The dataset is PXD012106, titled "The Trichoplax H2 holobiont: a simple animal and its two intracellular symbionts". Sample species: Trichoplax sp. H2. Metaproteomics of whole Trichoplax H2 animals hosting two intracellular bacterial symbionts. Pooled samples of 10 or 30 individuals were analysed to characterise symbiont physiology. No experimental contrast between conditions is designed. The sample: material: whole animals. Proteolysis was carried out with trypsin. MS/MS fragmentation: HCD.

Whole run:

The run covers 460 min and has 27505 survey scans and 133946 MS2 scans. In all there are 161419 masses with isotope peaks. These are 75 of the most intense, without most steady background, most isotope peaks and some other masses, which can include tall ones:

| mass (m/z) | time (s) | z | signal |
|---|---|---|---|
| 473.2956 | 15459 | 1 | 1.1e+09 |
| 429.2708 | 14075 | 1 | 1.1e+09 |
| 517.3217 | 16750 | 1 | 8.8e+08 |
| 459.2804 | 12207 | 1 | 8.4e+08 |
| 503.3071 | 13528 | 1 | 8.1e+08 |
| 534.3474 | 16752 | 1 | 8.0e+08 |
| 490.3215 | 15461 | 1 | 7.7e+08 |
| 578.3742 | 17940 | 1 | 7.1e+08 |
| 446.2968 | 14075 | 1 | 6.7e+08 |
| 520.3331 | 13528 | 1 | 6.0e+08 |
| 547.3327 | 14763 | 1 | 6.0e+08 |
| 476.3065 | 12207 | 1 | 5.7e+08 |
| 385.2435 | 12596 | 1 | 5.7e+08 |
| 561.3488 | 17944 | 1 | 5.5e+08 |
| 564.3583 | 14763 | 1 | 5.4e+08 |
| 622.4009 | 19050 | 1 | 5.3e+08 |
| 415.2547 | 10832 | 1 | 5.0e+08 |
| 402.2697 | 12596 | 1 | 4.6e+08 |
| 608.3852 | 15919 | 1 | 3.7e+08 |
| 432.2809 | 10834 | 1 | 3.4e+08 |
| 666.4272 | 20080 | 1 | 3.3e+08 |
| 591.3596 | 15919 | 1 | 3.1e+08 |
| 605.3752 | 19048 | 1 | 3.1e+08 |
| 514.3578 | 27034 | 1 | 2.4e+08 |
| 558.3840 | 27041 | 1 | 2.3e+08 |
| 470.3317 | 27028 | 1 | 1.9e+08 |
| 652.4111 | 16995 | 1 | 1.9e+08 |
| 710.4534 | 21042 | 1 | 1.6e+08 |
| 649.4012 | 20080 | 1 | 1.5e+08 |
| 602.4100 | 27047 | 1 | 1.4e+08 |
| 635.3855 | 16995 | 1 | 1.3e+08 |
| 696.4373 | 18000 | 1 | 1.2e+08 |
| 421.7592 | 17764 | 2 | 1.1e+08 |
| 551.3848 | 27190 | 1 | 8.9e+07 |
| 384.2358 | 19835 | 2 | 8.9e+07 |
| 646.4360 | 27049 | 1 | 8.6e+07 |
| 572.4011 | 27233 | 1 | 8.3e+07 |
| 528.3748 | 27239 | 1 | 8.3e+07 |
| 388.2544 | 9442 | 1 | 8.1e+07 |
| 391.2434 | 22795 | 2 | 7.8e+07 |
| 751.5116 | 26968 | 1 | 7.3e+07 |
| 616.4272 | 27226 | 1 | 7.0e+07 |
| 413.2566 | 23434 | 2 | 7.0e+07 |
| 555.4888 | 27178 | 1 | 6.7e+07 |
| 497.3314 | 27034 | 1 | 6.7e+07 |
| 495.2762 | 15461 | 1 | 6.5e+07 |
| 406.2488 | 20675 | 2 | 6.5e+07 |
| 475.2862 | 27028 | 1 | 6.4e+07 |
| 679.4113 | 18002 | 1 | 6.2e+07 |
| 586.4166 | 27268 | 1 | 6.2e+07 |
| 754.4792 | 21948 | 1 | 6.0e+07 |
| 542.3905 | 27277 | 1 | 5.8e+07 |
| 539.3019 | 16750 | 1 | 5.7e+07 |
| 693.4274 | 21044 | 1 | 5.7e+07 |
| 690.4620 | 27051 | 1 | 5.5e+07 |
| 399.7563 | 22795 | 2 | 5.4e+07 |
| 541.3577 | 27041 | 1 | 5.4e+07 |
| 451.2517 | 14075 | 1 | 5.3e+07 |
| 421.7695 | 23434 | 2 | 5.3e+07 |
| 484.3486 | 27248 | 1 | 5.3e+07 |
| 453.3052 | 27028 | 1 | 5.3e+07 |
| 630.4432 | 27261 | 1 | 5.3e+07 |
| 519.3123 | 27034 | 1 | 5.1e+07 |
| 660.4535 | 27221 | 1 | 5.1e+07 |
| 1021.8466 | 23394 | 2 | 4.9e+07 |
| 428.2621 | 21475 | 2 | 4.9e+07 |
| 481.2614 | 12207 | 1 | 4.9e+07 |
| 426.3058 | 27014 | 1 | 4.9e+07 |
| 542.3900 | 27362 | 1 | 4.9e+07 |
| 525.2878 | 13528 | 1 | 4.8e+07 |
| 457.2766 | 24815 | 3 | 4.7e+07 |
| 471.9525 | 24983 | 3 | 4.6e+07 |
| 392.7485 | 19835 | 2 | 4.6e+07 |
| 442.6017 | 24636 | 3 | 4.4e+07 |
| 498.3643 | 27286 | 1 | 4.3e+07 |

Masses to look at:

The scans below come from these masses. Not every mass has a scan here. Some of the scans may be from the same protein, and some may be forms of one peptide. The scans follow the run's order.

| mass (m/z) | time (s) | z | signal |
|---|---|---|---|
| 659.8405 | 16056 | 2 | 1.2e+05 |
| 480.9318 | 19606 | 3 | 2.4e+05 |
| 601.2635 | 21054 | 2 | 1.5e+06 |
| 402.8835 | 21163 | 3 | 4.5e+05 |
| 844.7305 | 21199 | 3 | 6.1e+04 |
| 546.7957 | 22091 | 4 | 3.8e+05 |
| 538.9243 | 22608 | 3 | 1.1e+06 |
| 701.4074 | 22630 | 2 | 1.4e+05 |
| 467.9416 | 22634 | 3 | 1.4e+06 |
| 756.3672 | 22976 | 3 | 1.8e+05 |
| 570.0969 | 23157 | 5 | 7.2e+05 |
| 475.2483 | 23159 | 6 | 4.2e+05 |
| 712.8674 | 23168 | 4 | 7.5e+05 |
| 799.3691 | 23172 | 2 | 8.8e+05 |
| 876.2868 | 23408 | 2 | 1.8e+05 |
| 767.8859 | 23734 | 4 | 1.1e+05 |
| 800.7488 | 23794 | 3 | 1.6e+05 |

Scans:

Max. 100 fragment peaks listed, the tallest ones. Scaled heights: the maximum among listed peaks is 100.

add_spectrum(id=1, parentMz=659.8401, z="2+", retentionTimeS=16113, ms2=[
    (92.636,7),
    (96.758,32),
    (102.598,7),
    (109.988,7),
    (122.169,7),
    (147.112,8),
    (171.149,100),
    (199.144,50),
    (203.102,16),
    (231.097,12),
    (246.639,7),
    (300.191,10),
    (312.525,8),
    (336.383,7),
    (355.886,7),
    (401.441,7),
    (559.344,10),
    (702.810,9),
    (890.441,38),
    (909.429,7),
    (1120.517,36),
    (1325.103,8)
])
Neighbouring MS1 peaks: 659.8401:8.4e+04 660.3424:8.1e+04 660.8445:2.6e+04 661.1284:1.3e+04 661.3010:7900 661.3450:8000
Possible sequences:
1. VVTETDDAELVK: 0.90
Protein: Eukaryotic translation initiation factor 2 subunit 1 (TRIADDRAFT_27982, B3S196, Trichoplax adhaerens)
Interpreted peaks:
147.112 → y1+
171.149 → a2+
199.144 → b2+
203.102 → internal-TE-CO
231.097 → internal-TE
300.191 → b3+
559.344 → y5+
890.441 → y8+
1120.517 → y10+

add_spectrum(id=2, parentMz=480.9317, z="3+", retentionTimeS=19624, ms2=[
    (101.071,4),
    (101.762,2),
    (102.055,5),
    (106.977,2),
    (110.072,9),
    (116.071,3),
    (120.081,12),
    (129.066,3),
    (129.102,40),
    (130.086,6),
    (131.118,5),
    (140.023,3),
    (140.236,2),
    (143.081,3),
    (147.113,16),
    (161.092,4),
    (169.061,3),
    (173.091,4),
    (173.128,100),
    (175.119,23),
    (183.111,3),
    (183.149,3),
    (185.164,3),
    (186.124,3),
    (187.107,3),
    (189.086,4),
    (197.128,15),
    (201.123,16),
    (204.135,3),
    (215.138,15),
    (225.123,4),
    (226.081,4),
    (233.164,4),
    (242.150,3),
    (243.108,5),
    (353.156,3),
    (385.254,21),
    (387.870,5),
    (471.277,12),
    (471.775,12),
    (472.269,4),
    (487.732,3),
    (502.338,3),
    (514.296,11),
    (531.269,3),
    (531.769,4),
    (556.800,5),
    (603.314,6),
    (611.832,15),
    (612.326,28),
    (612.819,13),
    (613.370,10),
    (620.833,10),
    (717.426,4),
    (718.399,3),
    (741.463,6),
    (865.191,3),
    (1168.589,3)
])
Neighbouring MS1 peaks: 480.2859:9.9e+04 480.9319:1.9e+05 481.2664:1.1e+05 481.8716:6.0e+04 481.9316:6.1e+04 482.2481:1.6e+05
Possible sequences:
1. SLQNQEKVEPLR: 0.99
Protein: NAD-dependent epimerase/dehydratase domain-containing protein (TRIADDRAFT_52229, B3RM42, Trichoplax adhaerens)
Interpreted peaks:
101.071 → imm(Q)
102.055 → imm(E)
173.128 → a2+
175.119 → y1+
183.111 → b2-H2O+
201.123 → b2+
242.150 → internal-LQ
243.108 → internal-QN
385.254 → y3+
514.296 → y4+
556.800 → y9++
611.832 → y10-H2O++
612.326 → y10-NH3++
613.370 → y5+
620.833 → y10++
741.463 → y6+

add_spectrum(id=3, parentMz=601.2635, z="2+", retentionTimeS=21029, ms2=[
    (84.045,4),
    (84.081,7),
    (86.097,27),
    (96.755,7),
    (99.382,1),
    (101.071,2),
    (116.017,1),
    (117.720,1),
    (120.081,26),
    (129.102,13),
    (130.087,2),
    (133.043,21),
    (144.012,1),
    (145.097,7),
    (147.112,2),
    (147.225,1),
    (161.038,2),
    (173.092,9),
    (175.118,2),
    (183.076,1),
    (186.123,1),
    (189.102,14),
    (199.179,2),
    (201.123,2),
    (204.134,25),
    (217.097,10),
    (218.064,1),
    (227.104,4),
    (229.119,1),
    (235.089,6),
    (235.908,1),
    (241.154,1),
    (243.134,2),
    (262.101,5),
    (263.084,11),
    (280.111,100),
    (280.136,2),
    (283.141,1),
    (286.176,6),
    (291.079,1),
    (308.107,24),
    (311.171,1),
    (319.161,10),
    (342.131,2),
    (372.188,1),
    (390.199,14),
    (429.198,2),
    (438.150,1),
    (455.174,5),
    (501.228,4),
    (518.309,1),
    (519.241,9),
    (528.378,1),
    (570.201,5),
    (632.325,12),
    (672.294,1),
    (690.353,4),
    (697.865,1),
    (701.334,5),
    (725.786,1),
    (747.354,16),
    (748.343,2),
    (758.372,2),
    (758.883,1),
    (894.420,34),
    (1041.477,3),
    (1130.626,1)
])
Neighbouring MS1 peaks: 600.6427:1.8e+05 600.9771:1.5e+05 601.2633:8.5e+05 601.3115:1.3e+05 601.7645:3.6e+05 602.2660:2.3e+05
Possible sequences:
1. C(cam)FFDIEADGK: 0.99
Protein: Peptidyl-prolyl cis-trans isomerase (TRIADDRAFT_35865, B3RVS0, Trichoplax adhaerens)
Interpreted peaks:
84.045 → imm(E-H2O)
84.081 → imm(K-NH3)
86.097 → imm(L/I)
120.081 → imm(F)
129.102 → y1-H2O+
130.087 → y1-NH3+
133.043 → a1+
147.112 → y1+
186.123 → y2-H2O+
201.123 → internal-DI-CO
204.134 → y2+
229.119 → internal-DI
243.134 → internal-IE
280.111 → a2+
308.107 → b2+
319.161 → y3+
372.188 → y4-H2O+
390.199 → y4+
429.198 → internal-DIEA
455.174 → b3+
501.228 → y5-H2O+
519.241 → y5+
570.201 → b4+
632.325 → y6+
747.354 → y7+
894.420 → y8+

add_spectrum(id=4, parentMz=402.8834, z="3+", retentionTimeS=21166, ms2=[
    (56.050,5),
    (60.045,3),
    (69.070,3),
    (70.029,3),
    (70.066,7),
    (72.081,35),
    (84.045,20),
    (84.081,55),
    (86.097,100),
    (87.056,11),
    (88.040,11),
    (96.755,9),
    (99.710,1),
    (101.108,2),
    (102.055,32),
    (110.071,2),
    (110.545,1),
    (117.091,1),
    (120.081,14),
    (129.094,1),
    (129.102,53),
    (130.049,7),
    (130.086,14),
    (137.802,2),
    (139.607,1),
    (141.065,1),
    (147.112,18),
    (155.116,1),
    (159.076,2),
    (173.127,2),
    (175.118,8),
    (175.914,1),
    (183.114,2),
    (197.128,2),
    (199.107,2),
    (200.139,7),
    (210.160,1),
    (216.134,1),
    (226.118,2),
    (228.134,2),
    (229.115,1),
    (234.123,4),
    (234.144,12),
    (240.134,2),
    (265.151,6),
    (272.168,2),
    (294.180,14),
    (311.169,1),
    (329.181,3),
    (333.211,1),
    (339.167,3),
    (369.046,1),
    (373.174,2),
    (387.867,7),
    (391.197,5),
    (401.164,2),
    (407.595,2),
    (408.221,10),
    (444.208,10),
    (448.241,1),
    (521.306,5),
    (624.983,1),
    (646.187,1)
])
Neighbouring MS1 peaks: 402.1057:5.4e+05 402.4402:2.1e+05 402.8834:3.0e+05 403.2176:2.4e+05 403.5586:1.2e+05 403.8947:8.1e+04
Possible sequences:
1. AKEDLEINFK: 0.98
Protein: NAD-dependent epimerase/dehydratase domain-containing protein (TRIADDRAFT_52229, B3RM42, Trichoplax adhaerens)
Interpreted peaks:
84.045 → imm(E-H2O)
84.081 → imm(K-NH3)
86.097 → imm(L/I)
87.056 → imm(N)
88.040 → imm(D)
101.108 → imm(K)
102.055 → imm(E)
120.081 → imm(F)
129.102 → y1-H2O+
130.086 → y1-NH3+
147.112 → y1+
183.114 → b2-NH3+
200.139 → b2+
294.180 → y2+
311.169 → b3-H2O+
329.181 → b3+
373.174 → internal-KED
391.197 → y3-NH3+
408.221 → y3+
444.208 → b4+
521.306 → y4+

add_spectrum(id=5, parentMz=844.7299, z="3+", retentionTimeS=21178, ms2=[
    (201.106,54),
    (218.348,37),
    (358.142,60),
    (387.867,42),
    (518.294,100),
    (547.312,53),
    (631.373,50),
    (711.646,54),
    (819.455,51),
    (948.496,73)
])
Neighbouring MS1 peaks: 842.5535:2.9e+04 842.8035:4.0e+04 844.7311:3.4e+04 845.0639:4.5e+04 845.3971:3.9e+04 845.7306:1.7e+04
Possible sequences:
1. TNPN(deam)GQDVVDSPMEVESTLSANVK: 0.45
2. TN(deam)PNGQDVVDSPMEVESTLSANVK: 0.15
Protein: Death domain-containing protein (TRIADDRAFT_59579, B3S618, Trichoplax adhaerens), if the peptide is right
Interpreted peaks (best match):
358.142 → internal-PME
518.294 → y5+
631.373 → y6+
819.455 → y8+
948.496 → y9+

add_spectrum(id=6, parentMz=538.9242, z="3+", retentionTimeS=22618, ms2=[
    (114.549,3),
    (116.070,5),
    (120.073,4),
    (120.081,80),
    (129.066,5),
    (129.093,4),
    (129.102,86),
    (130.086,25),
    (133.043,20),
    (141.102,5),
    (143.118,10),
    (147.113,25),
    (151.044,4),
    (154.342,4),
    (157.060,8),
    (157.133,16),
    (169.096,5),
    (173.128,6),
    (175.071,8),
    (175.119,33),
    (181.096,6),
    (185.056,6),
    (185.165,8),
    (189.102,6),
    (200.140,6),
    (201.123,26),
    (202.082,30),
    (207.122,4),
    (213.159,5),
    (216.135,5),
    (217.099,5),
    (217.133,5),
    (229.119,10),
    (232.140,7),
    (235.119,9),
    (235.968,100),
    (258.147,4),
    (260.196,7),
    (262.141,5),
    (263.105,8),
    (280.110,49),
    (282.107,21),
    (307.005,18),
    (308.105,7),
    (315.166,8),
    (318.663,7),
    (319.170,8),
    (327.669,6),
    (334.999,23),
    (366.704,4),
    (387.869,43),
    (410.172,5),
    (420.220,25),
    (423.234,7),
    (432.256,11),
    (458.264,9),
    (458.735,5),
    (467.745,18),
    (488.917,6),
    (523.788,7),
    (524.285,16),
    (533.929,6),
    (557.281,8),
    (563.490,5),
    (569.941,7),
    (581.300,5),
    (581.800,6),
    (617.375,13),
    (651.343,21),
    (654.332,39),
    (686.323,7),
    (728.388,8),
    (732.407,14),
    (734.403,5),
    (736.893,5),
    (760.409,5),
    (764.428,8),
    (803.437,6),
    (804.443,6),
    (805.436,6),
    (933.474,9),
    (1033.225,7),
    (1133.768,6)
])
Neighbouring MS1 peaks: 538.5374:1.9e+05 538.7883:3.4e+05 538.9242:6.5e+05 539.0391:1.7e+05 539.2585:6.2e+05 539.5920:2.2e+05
Compared with scan 3, this peptide measures about 413.24 Da heavier. Shared peaks include scan 3's b2+. Shifted by that mass: scan 3's y2+ to 617.375 (y6+ here), y3+ to 732.407 (y7+ here), y4+ to 803.437 (y8+ here).
Possible sequences:
1. C(cam)FFDIEADGKSIGR: 0.99
Protein: Peptidyl-prolyl cis-trans isomerase (TRIADDRAFT_35865, B3RVS0, Trichoplax adhaerens)
Interpreted peaks:
120.081 → imm(F)
133.043 → a1+
175.119 → y1+
232.140 → y2+
258.147 → internal-SIG
280.110 → a2+
308.105 → b2+
366.704 → y7++
410.172 → internal-FFD
432.256 → y4+
617.375 → y6+
654.332 → y12++
732.407 → y7+
803.437 → y8+

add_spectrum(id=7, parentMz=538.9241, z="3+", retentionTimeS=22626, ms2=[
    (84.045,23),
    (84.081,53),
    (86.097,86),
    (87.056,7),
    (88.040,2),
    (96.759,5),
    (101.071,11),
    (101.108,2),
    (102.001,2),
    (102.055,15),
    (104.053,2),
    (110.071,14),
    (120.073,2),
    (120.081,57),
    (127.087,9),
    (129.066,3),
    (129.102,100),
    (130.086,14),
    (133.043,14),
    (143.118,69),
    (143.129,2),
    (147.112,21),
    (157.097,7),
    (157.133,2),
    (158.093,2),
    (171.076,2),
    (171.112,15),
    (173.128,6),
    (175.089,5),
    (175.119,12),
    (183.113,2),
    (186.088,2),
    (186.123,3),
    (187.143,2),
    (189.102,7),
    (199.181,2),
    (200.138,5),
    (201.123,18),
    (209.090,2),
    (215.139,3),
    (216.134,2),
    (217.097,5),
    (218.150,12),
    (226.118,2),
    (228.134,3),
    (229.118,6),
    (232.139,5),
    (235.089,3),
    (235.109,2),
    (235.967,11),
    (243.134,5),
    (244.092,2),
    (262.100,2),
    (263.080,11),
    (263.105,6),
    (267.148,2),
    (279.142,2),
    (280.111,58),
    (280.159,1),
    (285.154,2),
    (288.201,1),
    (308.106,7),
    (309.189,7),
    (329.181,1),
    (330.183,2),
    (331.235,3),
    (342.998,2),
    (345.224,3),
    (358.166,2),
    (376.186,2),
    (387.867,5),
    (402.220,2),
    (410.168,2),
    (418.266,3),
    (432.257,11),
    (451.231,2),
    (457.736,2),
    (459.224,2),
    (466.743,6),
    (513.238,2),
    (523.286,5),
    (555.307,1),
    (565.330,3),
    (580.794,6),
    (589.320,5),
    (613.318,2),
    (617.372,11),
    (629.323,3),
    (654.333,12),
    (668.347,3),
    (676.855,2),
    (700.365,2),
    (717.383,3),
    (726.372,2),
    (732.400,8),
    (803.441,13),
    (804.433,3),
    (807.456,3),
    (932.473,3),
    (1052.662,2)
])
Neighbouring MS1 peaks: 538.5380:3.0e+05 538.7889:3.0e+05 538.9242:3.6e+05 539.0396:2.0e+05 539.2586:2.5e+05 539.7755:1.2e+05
Same precursor as scan 6 and at about the same time. Recurring here: that scan's b2+, y1+, y2+, y4+, y6+, y7+, y8+ and y12++.
Possible sequences:
1. C(cam)FFDIEADGKSIGR: 0.99
Protein: Peptidyl-prolyl cis-trans isomerase (TRIADDRAFT_35865, B3RVS0, Trichoplax adhaerens)
Interpreted peaks:
84.045 → imm(E-H2O)
84.081 → imm(K-NH3)
86.097 → imm(L/I)
88.040 → imm(D)
101.108 → imm(K)
102.055 → imm(E)
120.081 → imm(F)
133.043 → a1+
158.093 → y1-NH3+
175.119 → y1+
232.139 → y2+
244.092 → internal-ADG
280.111 → a2+
308.106 → b2+
309.189 → y6++
345.224 → y3+
376.186 → internal-FDI
402.220 → y8++
410.168 → internal-FFD
432.257 → y4+
457.736 → y9-H2O++
466.743 → y9++
523.286 → y10++
580.794 → y11++
617.372 → y6+
654.333 → y12++
732.400 → y7+
803.441 → y8+
932.473 → y9+

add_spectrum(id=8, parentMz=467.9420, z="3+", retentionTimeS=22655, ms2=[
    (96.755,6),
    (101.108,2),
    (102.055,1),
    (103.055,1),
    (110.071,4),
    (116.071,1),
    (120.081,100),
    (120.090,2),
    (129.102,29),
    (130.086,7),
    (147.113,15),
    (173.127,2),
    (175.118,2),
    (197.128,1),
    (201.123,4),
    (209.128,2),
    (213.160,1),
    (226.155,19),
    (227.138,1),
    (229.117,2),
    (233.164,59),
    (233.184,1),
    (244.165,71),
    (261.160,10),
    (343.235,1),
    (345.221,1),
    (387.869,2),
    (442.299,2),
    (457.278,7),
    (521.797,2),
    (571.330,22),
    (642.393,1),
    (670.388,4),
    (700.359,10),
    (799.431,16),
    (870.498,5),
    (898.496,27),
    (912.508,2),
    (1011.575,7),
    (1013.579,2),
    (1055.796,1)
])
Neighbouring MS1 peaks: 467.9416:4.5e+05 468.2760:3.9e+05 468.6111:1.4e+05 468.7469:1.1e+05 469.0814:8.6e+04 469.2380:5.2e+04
Possible sequences:
1. FIVELRSDVVPK: 0.99
Protein: Peptidyl-prolyl cis-trans isomerase (TRIADDRAFT_35865, B3RVS0, Trichoplax adhaerens)
Interpreted peaks:
101.108 → imm(K)
102.055 → imm(E)
120.081 → imm(F)
129.102 → y1-H2O+
130.086 → y1-NH3+
147.113 → y1+
197.128 → internal-VP
201.123 → internal-VE-CO
213.160 → internal-IV
226.155 → y2-H2O+
227.138 → y2-NH3+
229.117 → internal-VE
233.164 → a2+
244.165 → y2+
261.160 → b2+
343.235 → y3+
442.299 → y4+
457.278 → y8++
521.797 → y9++
571.330 → y10++

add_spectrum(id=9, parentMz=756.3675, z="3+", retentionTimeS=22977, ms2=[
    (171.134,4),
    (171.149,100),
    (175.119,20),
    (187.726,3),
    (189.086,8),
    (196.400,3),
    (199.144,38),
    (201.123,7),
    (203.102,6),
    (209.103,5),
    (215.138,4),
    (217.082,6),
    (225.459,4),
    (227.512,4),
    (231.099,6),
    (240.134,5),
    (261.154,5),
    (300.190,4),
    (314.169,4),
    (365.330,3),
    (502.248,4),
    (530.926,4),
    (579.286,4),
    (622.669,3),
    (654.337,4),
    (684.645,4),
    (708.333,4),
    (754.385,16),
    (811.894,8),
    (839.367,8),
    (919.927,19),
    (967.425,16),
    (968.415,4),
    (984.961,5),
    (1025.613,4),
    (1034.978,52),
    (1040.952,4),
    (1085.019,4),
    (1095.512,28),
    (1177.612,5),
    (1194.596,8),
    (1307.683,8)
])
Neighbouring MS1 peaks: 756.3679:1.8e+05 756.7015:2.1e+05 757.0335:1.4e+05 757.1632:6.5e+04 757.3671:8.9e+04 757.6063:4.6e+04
Compared with scan 1, this peptide measures about 948.42 Da heavier. Recurring here: scan 1's b2+ and b3+. Shifted by that mass: scan 1's y1+ to 1095.512 (y8+ here).
Possible sequences:
1. VVTETDDAELVKQMEQFER: 0.99
Protein: Eukaryotic translation initiation factor 2 subunit 1 (TRIADDRAFT_27982, B3S196, Trichoplax adhaerens)
Interpreted peaks:
171.149 → a2+
175.119 → y1+
189.086 → internal-TD-CO
199.144 → b2+
201.123 → internal-VT
203.102 → internal-TE-CO
217.082 → internal-TD
231.099 → internal-TE
300.190 → b3+
314.169 → internal-AEL
579.286 → y4+
654.337 → y10++
708.333 → y5+
754.385 → y12++
811.894 → y13++
839.367 → y6+
919.927 → y15++
967.425 → y7+
1034.978 → y17++
1095.512 → y8+
1194.596 → y9+
1307.683 → y10+

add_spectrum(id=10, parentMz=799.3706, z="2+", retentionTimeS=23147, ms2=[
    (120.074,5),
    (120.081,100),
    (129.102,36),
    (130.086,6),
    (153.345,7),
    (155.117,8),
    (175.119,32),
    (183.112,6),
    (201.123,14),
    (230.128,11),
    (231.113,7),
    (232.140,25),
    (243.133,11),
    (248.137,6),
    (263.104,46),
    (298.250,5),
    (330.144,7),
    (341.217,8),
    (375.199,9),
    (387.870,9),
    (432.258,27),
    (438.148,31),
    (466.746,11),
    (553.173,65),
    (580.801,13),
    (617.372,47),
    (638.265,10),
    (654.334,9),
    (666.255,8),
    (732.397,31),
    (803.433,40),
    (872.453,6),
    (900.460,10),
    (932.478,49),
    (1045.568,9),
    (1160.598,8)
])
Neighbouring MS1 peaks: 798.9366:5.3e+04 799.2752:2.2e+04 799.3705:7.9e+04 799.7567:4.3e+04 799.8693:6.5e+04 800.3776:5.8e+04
Relative to scan 7, this peptide measures about 17.02 Da lighter. Recurring here: scan 7's y4+, y6+, y7+, y8+, y9+, y9++, y11++ and y12++.
Possible sequences:
1. C(pyrocam)FFDIEADGKSIGR: 0.75
Protein: Peptidyl-prolyl cis-trans isomerase (TRIADDRAFT_35865, B3RVS0, Trichoplax adhaerens), if the peptide is right
Interpreted peaks:
120.081 → imm(F)
175.119 → y1+
183.112 → internal-SI-H2O
201.123 → internal-SI
232.140 → y2+
243.133 → internal-IE
263.104 → internal-FD
432.258 → y4+
438.148 → b3+
466.746 → y9++
553.173 → b4+
580.801 → y11++
617.372 → y6+
638.265 → a5+
654.334 → y12++
666.255 → b5+
732.397 → y7+
803.433 → y8+
932.478 → y9+
1045.568 → y10+
1160.598 → y11+

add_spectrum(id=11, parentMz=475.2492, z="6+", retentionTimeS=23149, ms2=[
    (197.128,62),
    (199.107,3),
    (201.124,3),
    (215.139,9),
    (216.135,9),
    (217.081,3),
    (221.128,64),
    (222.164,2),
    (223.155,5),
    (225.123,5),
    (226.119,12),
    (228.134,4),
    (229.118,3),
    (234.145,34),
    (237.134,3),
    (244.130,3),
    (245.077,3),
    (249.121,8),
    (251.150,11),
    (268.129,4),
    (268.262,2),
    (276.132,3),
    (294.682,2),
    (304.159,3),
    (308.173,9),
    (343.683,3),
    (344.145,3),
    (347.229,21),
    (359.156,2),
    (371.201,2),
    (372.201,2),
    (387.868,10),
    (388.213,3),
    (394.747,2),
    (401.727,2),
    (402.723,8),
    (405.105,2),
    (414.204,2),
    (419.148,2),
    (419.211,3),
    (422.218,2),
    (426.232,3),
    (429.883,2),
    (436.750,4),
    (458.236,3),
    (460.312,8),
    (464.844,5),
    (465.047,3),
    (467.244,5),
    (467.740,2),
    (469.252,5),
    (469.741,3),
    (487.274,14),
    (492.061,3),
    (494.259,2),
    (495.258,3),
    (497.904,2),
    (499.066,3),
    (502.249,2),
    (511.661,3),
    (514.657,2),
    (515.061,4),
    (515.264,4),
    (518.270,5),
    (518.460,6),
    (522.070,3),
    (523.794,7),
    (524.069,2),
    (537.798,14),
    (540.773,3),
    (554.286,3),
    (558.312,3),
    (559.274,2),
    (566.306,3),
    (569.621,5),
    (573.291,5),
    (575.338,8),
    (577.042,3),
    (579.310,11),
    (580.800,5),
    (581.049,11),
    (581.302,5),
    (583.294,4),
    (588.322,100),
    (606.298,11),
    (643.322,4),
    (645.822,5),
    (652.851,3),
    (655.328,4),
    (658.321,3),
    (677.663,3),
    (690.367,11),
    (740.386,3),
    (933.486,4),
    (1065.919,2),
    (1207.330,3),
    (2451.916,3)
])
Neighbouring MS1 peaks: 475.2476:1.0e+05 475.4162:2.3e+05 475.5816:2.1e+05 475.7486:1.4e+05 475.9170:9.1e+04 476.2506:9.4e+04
Possible sequences:
1. ELNGIHLHVQATDKDELDKDDILSK: 0.90
Protein: ADF-H domain-containing protein (TRIADDRAFT_57086, B3S0K8, Trichoplax adhaerens)
Interpreted peaks:
215.139 → a2+
216.135 → y2-H2O+
225.123 → b2-H2O+
234.145 → y2+
308.173 → internal-GIH
344.145 → internal-DDI
347.229 → y3+
359.156 → internal-DKD
414.204 → b4+
458.236 → y8-H2O++
460.312 → y4+
467.244 → y8++
487.274 → internal-HLHV
523.794 → y9++
558.312 → y5-NH3+
575.338 → y5+
579.310 → y10-H2O++
645.822 → y11++
690.367 → y6+
933.486 → y8+

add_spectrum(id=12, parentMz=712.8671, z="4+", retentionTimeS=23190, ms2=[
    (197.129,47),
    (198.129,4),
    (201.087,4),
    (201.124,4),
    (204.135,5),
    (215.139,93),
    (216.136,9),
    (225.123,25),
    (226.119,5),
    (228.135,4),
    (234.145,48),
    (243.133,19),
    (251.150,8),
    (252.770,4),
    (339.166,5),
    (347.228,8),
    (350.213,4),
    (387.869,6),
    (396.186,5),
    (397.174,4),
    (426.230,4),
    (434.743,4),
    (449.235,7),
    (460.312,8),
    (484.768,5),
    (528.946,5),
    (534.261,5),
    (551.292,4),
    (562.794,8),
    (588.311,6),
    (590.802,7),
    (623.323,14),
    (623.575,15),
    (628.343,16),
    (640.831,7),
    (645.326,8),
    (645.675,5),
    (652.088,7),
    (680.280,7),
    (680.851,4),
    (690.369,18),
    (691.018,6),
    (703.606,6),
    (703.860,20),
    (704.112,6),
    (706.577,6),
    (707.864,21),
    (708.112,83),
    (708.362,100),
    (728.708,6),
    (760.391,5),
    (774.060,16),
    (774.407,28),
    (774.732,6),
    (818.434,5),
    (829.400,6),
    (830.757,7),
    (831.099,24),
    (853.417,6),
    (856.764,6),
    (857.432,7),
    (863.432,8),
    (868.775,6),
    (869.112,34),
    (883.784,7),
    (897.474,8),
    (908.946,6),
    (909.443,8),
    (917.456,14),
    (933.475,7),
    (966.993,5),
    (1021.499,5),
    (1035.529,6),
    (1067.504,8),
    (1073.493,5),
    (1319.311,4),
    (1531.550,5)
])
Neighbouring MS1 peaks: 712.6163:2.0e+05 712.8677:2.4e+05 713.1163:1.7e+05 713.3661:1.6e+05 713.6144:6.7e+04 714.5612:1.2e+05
Possible sequences:
1. ELNGIHLHVQATDKDELDKDDILSK as its M+2 isotope: 0.65
2. ELN(deam)GIHLHVQATDKDELDKDDILSK as its M+1 isotope: 0.30
Protein: ADF-H domain-containing protein (TRIADDRAFT_57086, B3S0K8, Trichoplax adhaerens)
Interpreted peaks (best match):
201.124 → internal-LS
215.139 → a2+
216.136 → y2-H2O+
225.123 → b2-H2O+
228.135 → internal-LN
234.145 → y2+
243.133 → b2+
251.150 → internal-IH
339.166 → b3-H2O+
347.228 → y3+
396.186 → b4-H2O+
397.174 → b4-NH3+
449.235 → b8-NH3++
460.312 → y4+
562.794 → b10-NH3++
588.311 → y10++
623.323 → y22++++
623.575 → y22++++ isotope
690.369 → y6+
707.864 → precursor-H2O++++
708.112 → precursor-NH3++++
708.362 → precursor-NH3++++ isotope
760.391 → b7-NH3+
774.060 → y20+++
830.757 → y22+++
853.417 → y15++
868.775 → y23+++
869.112 → y23+++ isotope
908.946 → y16-NH3++
909.443 → y16-NH3++ isotope
917.456 → y16++
933.475 → y8+
966.993 → y17++
1035.529 → y18++

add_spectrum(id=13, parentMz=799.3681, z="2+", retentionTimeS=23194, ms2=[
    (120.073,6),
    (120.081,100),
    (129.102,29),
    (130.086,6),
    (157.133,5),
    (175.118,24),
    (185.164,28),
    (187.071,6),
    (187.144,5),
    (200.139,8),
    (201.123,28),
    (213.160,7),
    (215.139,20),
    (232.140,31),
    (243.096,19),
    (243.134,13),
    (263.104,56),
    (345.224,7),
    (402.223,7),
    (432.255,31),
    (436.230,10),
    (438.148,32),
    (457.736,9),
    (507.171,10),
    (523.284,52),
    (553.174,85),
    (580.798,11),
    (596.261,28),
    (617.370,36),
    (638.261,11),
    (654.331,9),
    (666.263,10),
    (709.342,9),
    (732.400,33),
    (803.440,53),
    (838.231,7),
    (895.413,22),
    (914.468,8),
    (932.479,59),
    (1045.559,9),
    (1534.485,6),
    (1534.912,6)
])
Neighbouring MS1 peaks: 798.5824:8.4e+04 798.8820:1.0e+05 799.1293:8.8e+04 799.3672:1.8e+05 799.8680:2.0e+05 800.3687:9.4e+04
Compared with scan 7, the neutral mass is about 17.03 Da lighter. Shared peaks include that scan's y6+, y7+, y8+, y8++, y9+, y10++, y11++ and y12++.
Possible sequences:
1. C(pyrocam)FFDIEADGKSIGR: 0.75
Protein: Peptidyl-prolyl cis-trans isomerase (TRIADDRAFT_35865, B3RVS0, Trichoplax adhaerens), if the peptide is right
Interpreted peaks:
120.081 → imm(F)
175.118 → y1+
187.071 → internal-AD
201.123 → internal-SI
215.139 → internal-IE-CO
232.140 → y2+
243.134 → internal-IE
263.104 → internal-FD
345.224 → y3+
402.223 → y8++
432.255 → y4+
438.148 → b3+
457.736 → y9-H2O++
523.284 → y10++
553.174 → b4+
580.798 → y11++
617.370 → y6+
638.261 → a5+
654.331 → y12++
666.263 → b5+
732.400 → y7+
803.440 → y8+
914.468 → y9-H2O+
932.479 → y9+
1045.559 → y10+

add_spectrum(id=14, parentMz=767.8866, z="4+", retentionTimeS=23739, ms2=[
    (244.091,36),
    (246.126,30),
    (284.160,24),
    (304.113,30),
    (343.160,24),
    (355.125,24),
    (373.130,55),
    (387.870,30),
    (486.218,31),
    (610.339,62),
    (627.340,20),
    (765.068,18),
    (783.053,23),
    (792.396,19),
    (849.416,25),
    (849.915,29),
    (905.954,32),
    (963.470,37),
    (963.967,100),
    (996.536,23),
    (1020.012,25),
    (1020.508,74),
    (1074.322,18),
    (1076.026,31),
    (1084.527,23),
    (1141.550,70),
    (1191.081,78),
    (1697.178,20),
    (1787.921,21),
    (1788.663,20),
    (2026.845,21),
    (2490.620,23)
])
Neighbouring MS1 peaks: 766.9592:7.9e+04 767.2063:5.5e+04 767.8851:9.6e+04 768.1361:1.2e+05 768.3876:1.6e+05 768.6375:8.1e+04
Possible sequences:
1. AISDTSIVDQLDLDDDVKEC(cam)LINHIAR: 0.90
Protein: Eukaryotic translation initiation factor 2 subunit 1 (TRIADDRAFT_27982, B3S196, Trichoplax adhaerens)
Interpreted peaks:
244.091 → internal-DQ
304.113 → internal-SDT
343.160 → internal-VDQ
610.339 → y5+
627.340 → y10++
849.416 → y14++
849.915 → y14++ isotope
905.954 → y15++
963.470 → y16++
963.967 → b18-NH3++
996.536 → y8+
1020.012 → y17++
1141.550 → y19++
1191.081 → y20++

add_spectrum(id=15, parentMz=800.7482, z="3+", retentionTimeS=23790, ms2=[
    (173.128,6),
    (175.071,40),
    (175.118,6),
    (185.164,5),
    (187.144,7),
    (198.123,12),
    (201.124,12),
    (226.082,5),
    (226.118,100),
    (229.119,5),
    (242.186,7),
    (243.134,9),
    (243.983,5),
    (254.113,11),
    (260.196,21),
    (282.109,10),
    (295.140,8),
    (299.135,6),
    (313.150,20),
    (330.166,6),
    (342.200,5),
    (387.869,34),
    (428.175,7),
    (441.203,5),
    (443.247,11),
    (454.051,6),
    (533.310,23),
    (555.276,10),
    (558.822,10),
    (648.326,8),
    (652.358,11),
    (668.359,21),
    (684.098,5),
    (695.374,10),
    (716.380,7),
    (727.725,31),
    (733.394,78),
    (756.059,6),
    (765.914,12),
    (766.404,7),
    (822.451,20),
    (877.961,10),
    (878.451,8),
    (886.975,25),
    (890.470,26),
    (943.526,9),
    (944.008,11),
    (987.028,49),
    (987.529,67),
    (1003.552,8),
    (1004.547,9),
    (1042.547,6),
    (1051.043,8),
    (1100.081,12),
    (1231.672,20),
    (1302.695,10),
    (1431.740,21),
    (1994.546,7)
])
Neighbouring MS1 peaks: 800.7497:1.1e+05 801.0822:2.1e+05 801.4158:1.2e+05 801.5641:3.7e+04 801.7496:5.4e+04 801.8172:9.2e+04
Possible sequences:
1. DSPQSLELVEADLLNKDSWIK: 0.99
Protein: NAD-dependent epimerase/dehydratase domain-containing protein (TRIADDRAFT_52229, B3RM42, Trichoplax adhaerens)
Interpreted peaks:
175.071 → a2+
242.186 → y2-H2O+
260.196 → y2+
282.109 → b3-H2O+
295.140 → internal-SPQ-H2O
313.150 → internal-SPQ
330.166 → internal-SLE
342.200 → internal-ELV
428.175 → b4+
443.247 → internal-SLEL
533.310 → y4+
555.276 → internal-PQSLE
558.822 → y9++
648.326 → y5+
668.359 → internal-PQSLEL
716.380 → y12++
733.394 → y19+++
765.914 → y13++
822.451 → y14++
877.961 → y15-H2O++
878.451 → y15-NH3++
886.975 → y15++
890.470 → y7+
943.526 → y16++
987.028 → y17++
987.529 → y17++ isotope
1003.552 → y8+
1004.547 → y8+ isotope
1042.547 → y18-NH3++
1051.043 → y18++
1231.672 → y10+
1302.695 → y11+
1431.740 → y12+

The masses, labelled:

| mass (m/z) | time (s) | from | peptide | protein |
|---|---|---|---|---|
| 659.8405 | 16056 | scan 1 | VVTETDDAELVK | Eukaryotic translation initiation factor 2 subunit 1 (B3S196) |
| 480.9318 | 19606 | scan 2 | SLQNQEKVEPLR | NAD-dependent epimerase/dehydratase domain-containing protein (B3RM42) |
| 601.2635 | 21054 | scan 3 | C(cam)FFDIEADGK | Peptidyl-prolyl cis-trans isomerase (B3RVS0) |
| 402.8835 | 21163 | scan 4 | AKEDLEINFK | NAD-dependent epimerase/dehydratase domain-containing protein (B3RM42) |
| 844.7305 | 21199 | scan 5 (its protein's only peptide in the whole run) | TNPN(deam)GQDVVDSPMEVESTLSANVK (only a guess) | Death domain-containing protein (B3S618), if the peptide is right (rests on one peptide) |
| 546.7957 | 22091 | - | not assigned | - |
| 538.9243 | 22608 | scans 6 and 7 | C(cam)FFDIEADGKSIGR | Peptidyl-prolyl cis-trans isomerase (B3RVS0) |
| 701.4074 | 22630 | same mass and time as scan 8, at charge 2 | FIVELRSDVVPK | Peptidyl-prolyl cis-trans isomerase (B3RVS0) |
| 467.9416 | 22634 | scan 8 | FIVELRSDVVPK | Peptidyl-prolyl cis-trans isomerase (B3RVS0) |
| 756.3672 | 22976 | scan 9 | VVTETDDAELVKQMEQFER | Eukaryotic translation initiation factor 2 subunit 1 (B3S196) |
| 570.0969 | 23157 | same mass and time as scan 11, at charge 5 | ELNGIHLHVQATDKDELDKDDILSK | ADF-H domain-containing protein (B3S0K8) |
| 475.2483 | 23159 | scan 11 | ELNGIHLHVQATDKDELDKDDILSK | ADF-H domain-containing protein (B3S0K8) |
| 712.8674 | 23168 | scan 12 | ELNGIHLHVQATDKDELDKDDILSK as its M+2 isotope (uncertain) | ADF-H domain-containing protein (B3S0K8) |
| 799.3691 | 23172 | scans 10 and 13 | C(pyrocam)FFDIEADGKSIGR (uncertain) | Peptidyl-prolyl cis-trans isomerase (B3RVS0), if the peptide is right |
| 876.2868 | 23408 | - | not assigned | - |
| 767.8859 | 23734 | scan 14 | AISDTSIVDQLDLDDDVKEC(cam)LINHIAR | Eukaryotic translation initiation factor 2 subunit 1 (B3S196) |
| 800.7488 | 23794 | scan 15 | DSPQSLELVEADLLNKDSWIK | NAD-dependent epimerase/dehydratase domain-containing protein (B3RM42) |

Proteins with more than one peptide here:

- Scans 1, 9 and 14: 3 peptides of Eukaryotic translation initiation factor 2 subunit 1 (TRIADDRAFT_27982, B3S196, Trichoplax adhaerens). These scans cover residues 154-180 and 275-293 of its 307 residues.
- Scans 2, 4 and 15: 3 peptides of NAD-dependent epimerase/dehydratase domain-containing protein (TRIADDRAFT_52229, B3RM42, Trichoplax adhaerens). These scans cover residues 41-52, 57-77 and 319-328 of its 357 residues.
- Scans 3, 6, 7 and 8: 3 peptides of Peptidyl-prolyl cis-trans isomerase (TRIADDRAFT_35865, B3RVS0, Trichoplax adhaerens). These scans cover residues 6-31 of its 164 residues. Scans 10 and 13 may belong here too.